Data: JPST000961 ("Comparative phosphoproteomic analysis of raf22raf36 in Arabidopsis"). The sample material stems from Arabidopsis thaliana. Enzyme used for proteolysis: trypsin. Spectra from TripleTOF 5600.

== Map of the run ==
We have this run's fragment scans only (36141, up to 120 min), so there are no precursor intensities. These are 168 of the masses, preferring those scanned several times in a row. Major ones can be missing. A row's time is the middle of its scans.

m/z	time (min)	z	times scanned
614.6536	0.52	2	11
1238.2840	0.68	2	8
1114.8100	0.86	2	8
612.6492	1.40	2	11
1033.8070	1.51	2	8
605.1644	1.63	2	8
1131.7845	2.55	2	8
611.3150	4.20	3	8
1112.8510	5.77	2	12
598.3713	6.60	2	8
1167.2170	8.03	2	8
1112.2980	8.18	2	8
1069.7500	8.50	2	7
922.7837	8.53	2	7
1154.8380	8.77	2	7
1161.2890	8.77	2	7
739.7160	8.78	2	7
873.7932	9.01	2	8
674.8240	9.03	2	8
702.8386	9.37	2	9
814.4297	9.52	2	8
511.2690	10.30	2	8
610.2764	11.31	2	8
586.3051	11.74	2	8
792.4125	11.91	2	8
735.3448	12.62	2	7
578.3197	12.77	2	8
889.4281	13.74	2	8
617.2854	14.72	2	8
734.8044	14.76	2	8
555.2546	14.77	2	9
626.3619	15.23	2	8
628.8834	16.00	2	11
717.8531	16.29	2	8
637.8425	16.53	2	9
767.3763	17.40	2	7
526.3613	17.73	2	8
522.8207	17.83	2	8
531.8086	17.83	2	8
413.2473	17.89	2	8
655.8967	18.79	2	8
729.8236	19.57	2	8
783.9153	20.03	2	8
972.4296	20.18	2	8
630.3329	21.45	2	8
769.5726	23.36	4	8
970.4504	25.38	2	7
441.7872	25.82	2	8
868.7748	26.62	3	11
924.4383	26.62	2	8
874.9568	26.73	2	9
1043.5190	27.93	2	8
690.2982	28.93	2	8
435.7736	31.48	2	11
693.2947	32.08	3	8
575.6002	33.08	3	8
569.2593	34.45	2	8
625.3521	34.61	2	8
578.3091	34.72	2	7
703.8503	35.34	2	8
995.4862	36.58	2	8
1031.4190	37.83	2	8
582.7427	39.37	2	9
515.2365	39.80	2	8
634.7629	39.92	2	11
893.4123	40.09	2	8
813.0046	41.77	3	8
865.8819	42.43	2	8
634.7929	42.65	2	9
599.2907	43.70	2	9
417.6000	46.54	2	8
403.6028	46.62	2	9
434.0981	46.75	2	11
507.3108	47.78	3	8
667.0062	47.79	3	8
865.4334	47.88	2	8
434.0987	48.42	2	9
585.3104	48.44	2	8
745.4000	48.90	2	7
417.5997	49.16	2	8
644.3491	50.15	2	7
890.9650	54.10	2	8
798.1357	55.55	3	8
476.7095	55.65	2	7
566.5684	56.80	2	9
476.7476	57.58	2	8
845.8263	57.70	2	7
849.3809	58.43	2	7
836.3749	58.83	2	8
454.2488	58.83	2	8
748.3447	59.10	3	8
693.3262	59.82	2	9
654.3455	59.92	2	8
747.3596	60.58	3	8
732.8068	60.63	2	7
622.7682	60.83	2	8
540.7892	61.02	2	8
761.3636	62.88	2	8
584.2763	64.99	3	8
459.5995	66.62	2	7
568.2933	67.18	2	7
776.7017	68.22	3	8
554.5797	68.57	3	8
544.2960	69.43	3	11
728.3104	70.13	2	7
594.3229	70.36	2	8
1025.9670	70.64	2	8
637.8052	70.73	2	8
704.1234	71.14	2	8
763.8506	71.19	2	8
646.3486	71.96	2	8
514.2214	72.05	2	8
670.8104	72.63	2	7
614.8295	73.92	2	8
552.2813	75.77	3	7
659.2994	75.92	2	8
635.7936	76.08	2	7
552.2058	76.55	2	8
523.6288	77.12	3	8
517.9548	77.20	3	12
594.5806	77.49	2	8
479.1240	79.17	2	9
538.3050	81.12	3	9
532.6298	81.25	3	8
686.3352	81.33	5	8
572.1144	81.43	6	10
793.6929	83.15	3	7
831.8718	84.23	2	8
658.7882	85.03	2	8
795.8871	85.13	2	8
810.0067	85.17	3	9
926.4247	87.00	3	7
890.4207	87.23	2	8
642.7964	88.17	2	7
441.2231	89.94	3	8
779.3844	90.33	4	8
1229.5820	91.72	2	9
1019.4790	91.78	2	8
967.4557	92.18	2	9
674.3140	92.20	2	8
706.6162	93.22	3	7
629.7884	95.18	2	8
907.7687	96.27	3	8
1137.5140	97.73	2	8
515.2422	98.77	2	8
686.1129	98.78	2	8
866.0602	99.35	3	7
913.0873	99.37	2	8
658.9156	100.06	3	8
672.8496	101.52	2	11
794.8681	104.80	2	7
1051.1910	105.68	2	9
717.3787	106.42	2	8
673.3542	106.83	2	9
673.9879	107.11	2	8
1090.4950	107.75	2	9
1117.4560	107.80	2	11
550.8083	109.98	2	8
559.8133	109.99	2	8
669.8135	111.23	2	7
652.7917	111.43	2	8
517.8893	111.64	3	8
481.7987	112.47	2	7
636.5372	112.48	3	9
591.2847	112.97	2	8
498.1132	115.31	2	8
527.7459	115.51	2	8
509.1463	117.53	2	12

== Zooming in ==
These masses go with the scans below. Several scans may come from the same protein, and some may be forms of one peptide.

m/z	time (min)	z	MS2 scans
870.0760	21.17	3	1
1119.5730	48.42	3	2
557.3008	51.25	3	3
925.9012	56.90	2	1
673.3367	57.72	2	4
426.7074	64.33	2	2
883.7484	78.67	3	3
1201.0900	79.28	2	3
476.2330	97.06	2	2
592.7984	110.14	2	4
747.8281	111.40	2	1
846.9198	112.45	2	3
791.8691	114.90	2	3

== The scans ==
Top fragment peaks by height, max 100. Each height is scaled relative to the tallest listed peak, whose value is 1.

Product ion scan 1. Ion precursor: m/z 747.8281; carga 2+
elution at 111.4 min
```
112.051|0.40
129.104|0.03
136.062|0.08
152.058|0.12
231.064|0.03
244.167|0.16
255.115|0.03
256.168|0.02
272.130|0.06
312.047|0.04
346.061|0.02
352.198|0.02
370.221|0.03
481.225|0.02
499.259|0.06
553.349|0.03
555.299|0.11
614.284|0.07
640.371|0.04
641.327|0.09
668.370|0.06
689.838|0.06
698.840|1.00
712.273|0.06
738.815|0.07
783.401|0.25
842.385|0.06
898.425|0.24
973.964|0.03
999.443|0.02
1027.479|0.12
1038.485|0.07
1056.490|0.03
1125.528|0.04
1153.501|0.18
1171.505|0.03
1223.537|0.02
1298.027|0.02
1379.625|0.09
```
Annotated peaks: 244.167 y2; 1223.537 y11; 1379.625 y12; 272.130 b2; 555.299 b5; 668.370 b6; 783.401 b7; 898.425 b8; 1027.479 b9; 129.104 y1-H2O; 499.259 y5-H3PO4; 614.284 y6-H3PO4; 842.385 y8-H3PO4; 1125.528 y11-H3PO4; 641.327 y12-H3PO4^2+; 1153.501 b11-H3PO4; 698.840 prec-H3PO4^2+; 738.815 prec-H2O^2+
Proposed peptide: DRSPVLDDEGS(ph)PK
Confidence: very high
Close rivals: -

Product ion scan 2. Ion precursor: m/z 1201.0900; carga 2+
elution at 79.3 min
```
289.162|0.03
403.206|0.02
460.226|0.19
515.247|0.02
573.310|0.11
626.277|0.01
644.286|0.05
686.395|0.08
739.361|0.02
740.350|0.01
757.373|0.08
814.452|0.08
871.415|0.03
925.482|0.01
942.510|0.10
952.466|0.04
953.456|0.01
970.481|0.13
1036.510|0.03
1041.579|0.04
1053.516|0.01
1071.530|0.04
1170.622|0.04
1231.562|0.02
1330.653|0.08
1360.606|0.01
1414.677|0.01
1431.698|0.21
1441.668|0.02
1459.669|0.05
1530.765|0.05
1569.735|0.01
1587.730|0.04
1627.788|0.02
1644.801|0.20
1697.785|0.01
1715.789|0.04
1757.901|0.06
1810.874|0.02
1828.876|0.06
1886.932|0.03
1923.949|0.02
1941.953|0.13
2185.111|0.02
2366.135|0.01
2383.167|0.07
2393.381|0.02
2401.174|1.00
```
Annotated peaks: 289.162 y2; 403.206 y3; 460.226 y4; 573.310 y5; 686.395 y6; 814.452 y7; 942.510 y8; 1041.579 y9; 1170.622 y10; 1330.653 y11; 1431.698 y12; 1530.765 y13; 1644.801 y14; 1757.901 y15; 1886.932 y16; 1036.510 y18^2+; 2185.111 y19; 515.247 b5; 644.286 b6; 757.373 b7; 871.415 b8; 970.481 b9; 1071.530 b10; 1231.562 b11; 1360.606 b12; 1459.669 b13; 1587.730 b14; 1715.789 b15; 1828.876 b16; 1941.953 b17; 925.482 y8-NH3; 1414.677 y12-NH3; 1627.788 y14-NH3; 626.277 b6-H2O; 739.361 b7-H2O; 740.350 b7-NH3; 952.466 b9-H2O; 953.456 b9-NH3; 1053.516 b10-H2O; 1441.668 b13-H2O; 1697.785 b15-H2O; 1810.874 b16-H2O; 1923.949 b17-H2O; 2401.174 prec
Proposed peptide: DTLGQEINVTC(cam)EVQQLLGNNR
Confidence: very high
Close rivals: -

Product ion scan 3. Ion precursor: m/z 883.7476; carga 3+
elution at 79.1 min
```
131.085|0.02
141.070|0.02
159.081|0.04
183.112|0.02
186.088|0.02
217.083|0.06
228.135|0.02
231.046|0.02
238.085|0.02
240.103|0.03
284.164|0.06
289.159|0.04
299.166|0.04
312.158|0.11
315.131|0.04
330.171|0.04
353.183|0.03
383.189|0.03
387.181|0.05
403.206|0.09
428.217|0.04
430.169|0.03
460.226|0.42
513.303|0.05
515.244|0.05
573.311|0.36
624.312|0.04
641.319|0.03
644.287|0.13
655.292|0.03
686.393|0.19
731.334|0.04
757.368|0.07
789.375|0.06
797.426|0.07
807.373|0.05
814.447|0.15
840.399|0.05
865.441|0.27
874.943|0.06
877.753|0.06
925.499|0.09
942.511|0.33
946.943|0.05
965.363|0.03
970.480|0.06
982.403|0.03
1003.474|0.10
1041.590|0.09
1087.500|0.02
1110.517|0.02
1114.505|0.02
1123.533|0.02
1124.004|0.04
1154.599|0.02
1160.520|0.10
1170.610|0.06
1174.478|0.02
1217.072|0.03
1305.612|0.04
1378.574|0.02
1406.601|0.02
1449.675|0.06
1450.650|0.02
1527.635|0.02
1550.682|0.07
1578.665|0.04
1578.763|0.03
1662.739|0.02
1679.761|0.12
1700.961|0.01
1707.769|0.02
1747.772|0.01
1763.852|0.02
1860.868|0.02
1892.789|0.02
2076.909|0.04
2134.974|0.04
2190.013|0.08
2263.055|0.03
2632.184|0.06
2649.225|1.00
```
Compared with scan 2, this peptide measures about 248.06 Da heavier. Shared peaks include that scan's y3, y4, y5, y6, y7, y8, y9 and y10. Shifted by that mass, divided by the ion's charge: that scan's b16 to 2076.909, b17 to 2190.013, y12 to 1679.761, y16 to 2134.974, y18^2+ to 1160.520.
Annotated peaks: 289.159 y2; 403.206 y3; 460.226 y4; 573.311 y5; 686.393 y6; 814.447 y7; 942.511 y8; 1041.590 y9; 1170.610 y10; 1679.761 y12; 946.943 y14^2+; 1003.474 y15^2+; 2134.974 y16; 2263.055 y17; 1160.520 y18^2+; 1217.072 y19^2+; 217.083 b2; 330.171 b3; 387.181 b4; 515.244 b5; 644.287 b6; 757.368 b7; 970.480 b9; 2076.909 b16; 2190.013 b17; 797.426 y7-NH3; 925.499 y8-NH3; 1662.739 y12-NH3; 1123.533 y17-NH3^2+; 312.158 b3-H2O; 877.753 prec-H2O^3+; 2649.225 prec; 186.088 int(GQ); 228.135 int(IN); 315.131 int(GQE)
Proposed peptide: DTLGQEINVTC(gsh)EVQQLLGNNR
Confidence: high
Close rivals: -

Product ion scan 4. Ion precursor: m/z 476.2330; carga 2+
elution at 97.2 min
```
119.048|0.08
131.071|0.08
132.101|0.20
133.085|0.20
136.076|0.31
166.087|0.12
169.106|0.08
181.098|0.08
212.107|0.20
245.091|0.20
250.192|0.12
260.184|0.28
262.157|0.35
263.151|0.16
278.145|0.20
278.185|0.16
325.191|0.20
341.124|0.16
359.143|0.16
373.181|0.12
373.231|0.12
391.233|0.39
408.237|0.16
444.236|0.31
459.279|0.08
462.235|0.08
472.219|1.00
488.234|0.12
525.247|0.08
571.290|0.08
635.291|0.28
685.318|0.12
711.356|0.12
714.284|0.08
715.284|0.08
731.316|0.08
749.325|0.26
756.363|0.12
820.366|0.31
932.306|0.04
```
Annotated peaks: 132.101 y1; 245.091 b2; 359.143 b3; 472.219 b4; 635.291 b5; 749.325 b6; 820.366 b7; 462.235 y4-H2O; 181.098 b2-CH4SO; 341.124 b3-H2O; 731.316 b6-H2O; 756.363 b7-CH4SO; 444.236 prec-CH4SO^2+; 136.076 imm(Y)
Proposed peptide: M(ox)PNIYNAL
Confidence: very high
Close rivals: -

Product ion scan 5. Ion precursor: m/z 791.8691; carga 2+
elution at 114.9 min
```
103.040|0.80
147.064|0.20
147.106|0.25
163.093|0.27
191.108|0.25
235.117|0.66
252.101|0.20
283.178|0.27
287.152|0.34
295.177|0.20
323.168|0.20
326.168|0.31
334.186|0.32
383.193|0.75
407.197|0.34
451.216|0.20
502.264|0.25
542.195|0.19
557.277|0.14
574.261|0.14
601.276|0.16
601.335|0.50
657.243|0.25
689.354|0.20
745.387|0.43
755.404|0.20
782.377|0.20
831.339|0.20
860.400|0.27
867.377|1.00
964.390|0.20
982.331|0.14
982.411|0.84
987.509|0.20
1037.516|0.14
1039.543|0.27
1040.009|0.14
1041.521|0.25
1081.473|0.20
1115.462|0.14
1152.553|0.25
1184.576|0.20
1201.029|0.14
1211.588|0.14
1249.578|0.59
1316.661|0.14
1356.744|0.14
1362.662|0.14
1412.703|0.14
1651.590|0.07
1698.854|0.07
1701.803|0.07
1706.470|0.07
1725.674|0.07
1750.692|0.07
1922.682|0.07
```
Annotated peaks: 657.243 y6; 867.377 y8; 982.411 y9; 1081.473 y10; 1249.578 y12; 502.264 b5; 601.335 b6; 1041.521 b10; 1316.661 b13; 964.390 y9-H2O; 1211.588 b12-H2O; 383.193 int(PAVD)
Proposed peptide: GIYPAVDPLDSTSTM(ox)
Confidence: very high
Close rivals: -

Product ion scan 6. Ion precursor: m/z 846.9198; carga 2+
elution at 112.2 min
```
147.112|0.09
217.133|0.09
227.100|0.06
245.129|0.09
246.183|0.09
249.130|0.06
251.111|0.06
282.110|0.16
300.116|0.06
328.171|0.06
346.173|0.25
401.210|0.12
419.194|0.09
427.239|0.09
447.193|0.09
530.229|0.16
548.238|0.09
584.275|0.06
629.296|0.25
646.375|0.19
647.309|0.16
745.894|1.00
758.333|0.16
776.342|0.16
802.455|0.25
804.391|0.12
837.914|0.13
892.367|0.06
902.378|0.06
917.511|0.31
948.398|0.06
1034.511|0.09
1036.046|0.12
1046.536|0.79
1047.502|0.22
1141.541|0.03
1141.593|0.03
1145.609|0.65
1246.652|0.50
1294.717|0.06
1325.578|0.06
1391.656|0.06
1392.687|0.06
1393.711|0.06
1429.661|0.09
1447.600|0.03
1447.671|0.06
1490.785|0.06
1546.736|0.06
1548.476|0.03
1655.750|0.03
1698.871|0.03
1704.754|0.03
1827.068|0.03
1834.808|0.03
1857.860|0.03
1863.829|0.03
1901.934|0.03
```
Annotated peaks: 147.112 y1; 246.183 y2; 646.375 y6; 802.455 y8; 917.511 y9; 1046.536 y10; 1145.609 y11; 1246.652 y12; 1393.711 y13; 1490.785 y14; 745.894 y14^2+; 300.116 b3; 447.193 b4; 548.238 b5; 647.309 b6; 776.342 b7; 948.398 b9; 1447.671 b14; 1546.736 b15; 282.110 b3-H2O; 530.229 b5-H2O; 629.296 b6-H2O; 758.333 b7-H2O; 1429.661 b14-H2O; 419.194 a4; 837.914 prec-H2O^2+; 217.133 int(PF-CO); 245.129 int(PF)
Proposed peptide: DSPFTVEDGVTEAVVK
Confidence: very high
Close rivals: -

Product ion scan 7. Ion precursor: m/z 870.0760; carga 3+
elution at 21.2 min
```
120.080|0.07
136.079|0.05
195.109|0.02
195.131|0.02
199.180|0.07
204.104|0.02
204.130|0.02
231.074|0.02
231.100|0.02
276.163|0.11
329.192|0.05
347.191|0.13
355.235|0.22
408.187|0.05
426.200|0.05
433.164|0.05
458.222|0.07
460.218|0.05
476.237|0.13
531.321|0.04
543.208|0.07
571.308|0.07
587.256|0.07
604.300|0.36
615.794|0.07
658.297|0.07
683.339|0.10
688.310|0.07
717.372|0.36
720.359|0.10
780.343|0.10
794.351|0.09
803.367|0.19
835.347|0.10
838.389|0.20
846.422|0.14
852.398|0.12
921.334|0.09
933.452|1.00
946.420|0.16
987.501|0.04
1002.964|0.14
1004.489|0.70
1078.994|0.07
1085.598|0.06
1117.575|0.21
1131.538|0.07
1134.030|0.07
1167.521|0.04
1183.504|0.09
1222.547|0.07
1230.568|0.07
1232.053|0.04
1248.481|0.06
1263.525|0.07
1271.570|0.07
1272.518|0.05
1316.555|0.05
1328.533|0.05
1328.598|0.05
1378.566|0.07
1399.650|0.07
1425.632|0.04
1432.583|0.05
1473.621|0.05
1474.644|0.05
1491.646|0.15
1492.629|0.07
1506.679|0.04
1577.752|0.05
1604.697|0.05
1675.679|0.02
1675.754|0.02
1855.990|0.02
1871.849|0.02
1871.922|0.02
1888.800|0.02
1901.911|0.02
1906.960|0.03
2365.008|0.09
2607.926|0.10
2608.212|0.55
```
Annotated peaks: 347.191 y3; 476.237 y4; 604.300 y5; 717.372 y6; 846.422 y7; 933.452 y8; 1004.489 y9; 1117.575 y10; 355.235 b3; 571.308 b5; 1271.570 b10; 1328.598 b11; 1491.646 b12; 1604.697 b13; 1675.754 b14; 838.389 b14^2+; 946.420 b16^2+; 1002.964 b17^2+; 458.222 y4-H2O; 587.256 y5-NH3; 1577.752 y14-H2O; 2365.008 y20-NH3; 615.794 b11-H3PO4^2+; 1473.621 b12-H2O; 794.351 b13-NH3^2+; 1906.960 b17-H3PO4; 1222.547 b21-H2O^2+; 199.180 a2; 2608.212 prec; 120.080 imm(F)
Proposed peptide: ILQSES(ph)FKEEGYLASELQEAEK
Confidence: high
Close rivals: ILQS(ph)ESFKEEGYLASELQEAEK (very low)
The peaks do not settle the modification site.

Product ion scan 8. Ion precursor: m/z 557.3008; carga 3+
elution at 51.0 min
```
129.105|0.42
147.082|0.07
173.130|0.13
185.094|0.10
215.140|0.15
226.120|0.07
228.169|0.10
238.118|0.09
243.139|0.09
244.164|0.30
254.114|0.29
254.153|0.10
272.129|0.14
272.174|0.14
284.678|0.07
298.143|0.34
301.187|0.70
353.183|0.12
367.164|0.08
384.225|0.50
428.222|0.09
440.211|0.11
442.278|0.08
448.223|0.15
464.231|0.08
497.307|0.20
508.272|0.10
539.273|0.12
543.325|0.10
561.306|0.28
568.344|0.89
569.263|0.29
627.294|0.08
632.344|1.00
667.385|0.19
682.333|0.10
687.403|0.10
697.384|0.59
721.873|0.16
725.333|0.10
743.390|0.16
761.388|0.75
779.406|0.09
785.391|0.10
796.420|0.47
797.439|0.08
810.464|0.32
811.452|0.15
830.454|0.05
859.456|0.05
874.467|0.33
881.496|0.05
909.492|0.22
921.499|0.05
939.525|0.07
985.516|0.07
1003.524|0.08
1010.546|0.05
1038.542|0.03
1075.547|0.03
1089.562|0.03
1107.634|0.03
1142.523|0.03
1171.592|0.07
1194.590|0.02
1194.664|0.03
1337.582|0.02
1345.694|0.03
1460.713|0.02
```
Annotated peaks: 244.164 y2; 301.187 y3; 448.223 y4; 561.306 y5; 632.344 y6; 761.388 y7; 874.467 y8; 1003.524 y9; 1171.592 y11; 1345.694 y13; 721.873 y14^2+; 228.169 b2; 667.385 b7; 796.420 b8; 909.492 b9; 1038.542 b10; 384.225 y4-CH4SO; 497.307 y5-CH4SO; 568.344 y6-CH4SO; 697.384 y7-CH4SO; 743.390 y7-H2O; 985.516 y9-H2O; 779.406 b8-NH3; 1010.546 a10; 185.094 int(PS); 440.211 int(PSSPA)
Proposed peptide: VKPSSPAELEALM(ox)GPK
Confidence: very high
Close rivals: -

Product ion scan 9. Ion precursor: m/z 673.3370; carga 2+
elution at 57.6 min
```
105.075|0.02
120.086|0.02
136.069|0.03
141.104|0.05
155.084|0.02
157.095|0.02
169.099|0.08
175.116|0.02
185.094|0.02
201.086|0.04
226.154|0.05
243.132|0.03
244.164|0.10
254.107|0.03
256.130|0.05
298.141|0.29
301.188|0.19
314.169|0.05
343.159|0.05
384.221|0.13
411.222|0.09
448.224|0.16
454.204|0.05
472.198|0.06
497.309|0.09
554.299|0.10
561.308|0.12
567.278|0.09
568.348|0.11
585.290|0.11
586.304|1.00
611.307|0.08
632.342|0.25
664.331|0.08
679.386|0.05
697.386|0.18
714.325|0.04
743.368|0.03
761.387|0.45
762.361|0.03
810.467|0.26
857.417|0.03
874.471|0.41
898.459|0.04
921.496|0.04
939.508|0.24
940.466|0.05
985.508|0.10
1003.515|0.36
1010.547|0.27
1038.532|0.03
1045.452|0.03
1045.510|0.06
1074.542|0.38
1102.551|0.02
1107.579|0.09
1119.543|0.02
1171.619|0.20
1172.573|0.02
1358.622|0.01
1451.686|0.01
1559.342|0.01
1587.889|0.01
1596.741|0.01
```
Against scan 8, the neutral mass is about 324.22 Da lighter. Recurring here: that scan's y2, y3, y4, y5, y6, y7, y8 and y9. Moved by the same mass: scan 8's b7 to 343.159 (b4 here), b8 to 472.198 (b5 here), b10 to 714.325 (b7 here).
Annotated peaks: 244.164 y2; 301.188 y3; 448.224 y4; 561.308 y5; 632.342 y6; 761.387 y7; 874.471 y8; 1003.515 y9; 1074.542 y10; 1171.619 y11; 586.304 y11^2+; 343.159 b4; 472.198 b5; 585.290 b6; 714.325 b7; 898.459 b9; 226.154 y2-H2O; 497.309 y5-CH4SO; 568.348 y6-CH4SO; 697.386 y7-CH4SO; 743.368 y7-H2O; 810.467 y8-CH4SO; 985.508 y9-H2O; 1010.547 y10-CH4SO; 567.278 b6-H2O; 664.331 prec-H2O^2+; 185.094 int(SP); 201.086 int(AE); 256.130 int(SPA); 298.141 int(PAE); 314.169 int(AEL); 411.222 int(PAEL); 611.307 int(PAELEA)
Proposed peptide: SSPAELEALM(ox)GPK
Confidence: very high
Close rivals: -

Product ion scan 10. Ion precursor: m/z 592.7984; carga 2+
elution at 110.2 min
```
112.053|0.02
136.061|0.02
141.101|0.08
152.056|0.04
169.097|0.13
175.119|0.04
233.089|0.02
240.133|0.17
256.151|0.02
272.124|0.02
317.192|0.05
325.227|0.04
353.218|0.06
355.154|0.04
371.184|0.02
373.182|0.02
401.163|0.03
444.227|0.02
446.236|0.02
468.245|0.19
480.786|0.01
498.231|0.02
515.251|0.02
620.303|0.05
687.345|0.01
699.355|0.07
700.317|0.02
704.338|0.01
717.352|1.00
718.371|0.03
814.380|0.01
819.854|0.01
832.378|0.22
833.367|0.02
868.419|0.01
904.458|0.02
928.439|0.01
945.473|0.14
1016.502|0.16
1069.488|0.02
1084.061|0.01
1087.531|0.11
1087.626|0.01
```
Annotated peaks: 175.119 y1; 317.192 y3; 446.236 y4; 620.303 y6; 717.352 y7; 832.378 y8; 945.473 y9; 1016.502 y10; 1087.531 y11; 169.097 b2; 240.133 b3; 353.218 b4; 468.245 b5; 515.251 y5-H2O; 700.317 y7-NH3; 928.439 y9-NH3; 141.101 a2; 272.124 int(PSS)
Proposed peptide: PAALDPSSEAAR
Confidence: very high
Close rivals: -

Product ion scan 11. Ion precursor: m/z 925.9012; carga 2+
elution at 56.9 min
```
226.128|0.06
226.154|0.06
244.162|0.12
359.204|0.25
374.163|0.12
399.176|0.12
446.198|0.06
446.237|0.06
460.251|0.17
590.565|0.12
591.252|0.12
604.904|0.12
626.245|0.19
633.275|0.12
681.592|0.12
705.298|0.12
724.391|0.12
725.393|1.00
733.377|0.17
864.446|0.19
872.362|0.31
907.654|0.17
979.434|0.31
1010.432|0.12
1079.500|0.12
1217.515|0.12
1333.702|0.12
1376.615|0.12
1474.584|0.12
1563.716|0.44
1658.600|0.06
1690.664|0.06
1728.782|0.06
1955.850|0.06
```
Annotated peaks: 359.204 y3; 460.251 y4; 725.393 y7; 979.434 y9; 1563.716 y15; 626.245 b7; 733.377 y15-H3PO4^2+; 1474.584 b15-H2O
Proposed peptide: GDDPGPSFVSS(ph)PPATPSR
Confidence: moderate
Close rivals: GDDPGPSFVS(ph)SPPATPSR (very low)
The peaks do not settle the modification site.

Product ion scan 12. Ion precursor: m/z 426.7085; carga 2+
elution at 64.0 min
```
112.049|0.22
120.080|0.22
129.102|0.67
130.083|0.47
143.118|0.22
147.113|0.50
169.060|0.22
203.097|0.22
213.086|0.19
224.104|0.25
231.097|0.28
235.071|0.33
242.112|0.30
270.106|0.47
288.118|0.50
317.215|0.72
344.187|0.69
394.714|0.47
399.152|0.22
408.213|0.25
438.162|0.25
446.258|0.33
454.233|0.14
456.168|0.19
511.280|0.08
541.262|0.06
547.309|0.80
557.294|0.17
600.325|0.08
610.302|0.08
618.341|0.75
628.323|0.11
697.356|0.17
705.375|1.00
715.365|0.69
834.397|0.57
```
Annotated peaks: 147.113 y1; 317.215 y3; 446.258 y4; 547.309 y5; 618.341 y6; 705.375 y7; 235.071 b2; 129.102 y1-H2O; 130.083 y1-NH3; 600.325 y6-H2O; 344.187 y7-H2O^2+; 242.112 b3-CH4SO; 213.086 int(TE-H2O); 231.097 int(TE); 270.106 int(TEG-H2O); 288.118 int(TEG)
Proposed peptide: M(ox)SATEGLK
Confidence: very high
Close rivals: -

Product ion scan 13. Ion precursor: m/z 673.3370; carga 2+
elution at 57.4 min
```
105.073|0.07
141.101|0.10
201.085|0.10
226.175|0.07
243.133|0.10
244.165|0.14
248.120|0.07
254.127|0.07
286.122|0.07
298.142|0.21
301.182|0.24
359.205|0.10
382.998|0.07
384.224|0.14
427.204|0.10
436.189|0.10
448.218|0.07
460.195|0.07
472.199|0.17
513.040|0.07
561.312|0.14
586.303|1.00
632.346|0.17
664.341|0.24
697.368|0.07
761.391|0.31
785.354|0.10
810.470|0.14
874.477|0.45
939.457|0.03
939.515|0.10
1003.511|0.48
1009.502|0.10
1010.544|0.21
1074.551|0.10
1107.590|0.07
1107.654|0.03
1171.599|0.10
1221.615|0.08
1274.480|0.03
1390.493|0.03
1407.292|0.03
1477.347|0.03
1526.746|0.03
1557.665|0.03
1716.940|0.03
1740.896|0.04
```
Same precursor as scan 9 and at about the same time. Shared peaks include scan 9's y5, y6, y7, y8, y9, y10, y11 and y11^2+.
Annotated peaks: 244.165 y2; 301.182 y3; 448.218 y4; 561.312 y5; 632.346 y6; 761.391 y7; 874.477 y8; 1003.511 y9; 1074.551 y10; 1171.599 y11; 586.303 y11^2+; 472.199 b5; 785.354 b8; 384.224 y4-CH4SO; 810.470 y8-CH4SO; 939.515 y9-CH4SO; 1010.544 y10-CH4SO; 664.341 prec-H2O^2+; 201.085 int(AE); 243.133 int(EL)
Proposed peptide: SSPAELEALM(ox)GPK
Confidence: very high
Close rivals: -

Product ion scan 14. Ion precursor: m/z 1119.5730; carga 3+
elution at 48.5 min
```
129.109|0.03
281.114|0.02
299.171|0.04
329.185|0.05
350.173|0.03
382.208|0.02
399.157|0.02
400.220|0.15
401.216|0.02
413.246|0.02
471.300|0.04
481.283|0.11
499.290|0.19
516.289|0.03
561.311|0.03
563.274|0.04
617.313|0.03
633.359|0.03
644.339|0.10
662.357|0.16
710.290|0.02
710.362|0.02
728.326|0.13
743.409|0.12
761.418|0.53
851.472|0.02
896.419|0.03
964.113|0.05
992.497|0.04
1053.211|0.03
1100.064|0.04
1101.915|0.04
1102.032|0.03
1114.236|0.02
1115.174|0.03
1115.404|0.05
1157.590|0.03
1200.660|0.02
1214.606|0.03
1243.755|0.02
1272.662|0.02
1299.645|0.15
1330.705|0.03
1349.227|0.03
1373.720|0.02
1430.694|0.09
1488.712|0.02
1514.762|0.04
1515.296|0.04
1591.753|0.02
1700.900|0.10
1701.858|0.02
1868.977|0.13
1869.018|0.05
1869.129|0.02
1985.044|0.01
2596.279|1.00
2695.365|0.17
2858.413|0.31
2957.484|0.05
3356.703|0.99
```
Annotated peaks: 1330.705 y12; 1700.900 y16; 1868.977 y18; 992.497 y19^2+; 1214.606 y23^2+; 2596.279 y25; 2695.365 y26; 2858.413 y27; 2957.484 y28; 1514.762 y29^2+; 329.185 b3; 400.220 b4; 499.290 b5; 662.357 b6; 761.418 b7; 1272.662 b12; 1373.720 b13; 1488.712 b14; 382.208 b4-H2O; 481.283 b5-H2O; 644.339 b6-H2O; 743.409 b7-H2O; 3356.703 prec; 299.171 int(QAV); 350.173 int(TTF)
Proposed peptide: SIQAVYVPADDLTDPAPATTFAHLDATTVLSR
Confidence: high
Close rivals: -

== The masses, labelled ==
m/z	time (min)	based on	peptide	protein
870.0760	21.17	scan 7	ILQSES(ph)FKEEGYLASELQEAEK (site uncertain)	PATL2
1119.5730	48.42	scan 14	SIQAVYVPADDLTDPAPATTFAHLDATTVLSR	atpB
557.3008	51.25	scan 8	VKPSSPAELEALM(ox)GPK	GDH3
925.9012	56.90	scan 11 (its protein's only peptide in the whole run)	GDDPGPSFVSS(ph)PPATPSR (site uncertain)	LSH6 (rests on one peptide)
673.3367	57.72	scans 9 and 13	SSPAELEALM(ox)GPK	GDH3
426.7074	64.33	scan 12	M(ox)SATEGLK	atpB
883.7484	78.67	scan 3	DTLGQEINVTC(gsh)EVQQLLGNNR	atpB
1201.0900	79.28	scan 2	DTLGQEINVTC(cam)EVQQLLGNNR	atpB
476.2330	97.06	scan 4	M(ox)PNIYNAL	atpB
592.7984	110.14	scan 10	PAALDPSSEAAR	PSRP2
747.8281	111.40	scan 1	DRSPVLDDEGS(ph)PK	RS2Z33
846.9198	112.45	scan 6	DSPFTVEDGVTEAVVK	PATL2
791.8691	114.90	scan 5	GIYPAVDPLDSTSTM(ox)	atpB

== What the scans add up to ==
- Scans 2, 3, 4, 5, 12 and 14: 5 peptides of ATP synthase subunit beta, chloroplastic (atpB, P19366). These scans cover residues 40-47, 53-73, 79-86, 323-354 and 360-374 of its 498 residues.
- Scans 6 and 7: 2 peptides of Patellin-2 (PATL2, Q56ZI2). These scans cover residues 74-95 and 574-589 of its 683 residues.
- Scans 8, 9 and 13: 2 peptides of Glycine cleavage system H protein 3, mitochondrial (GDH3, Q9LQL0). These scans cover residues 138-153 of its 166 residues.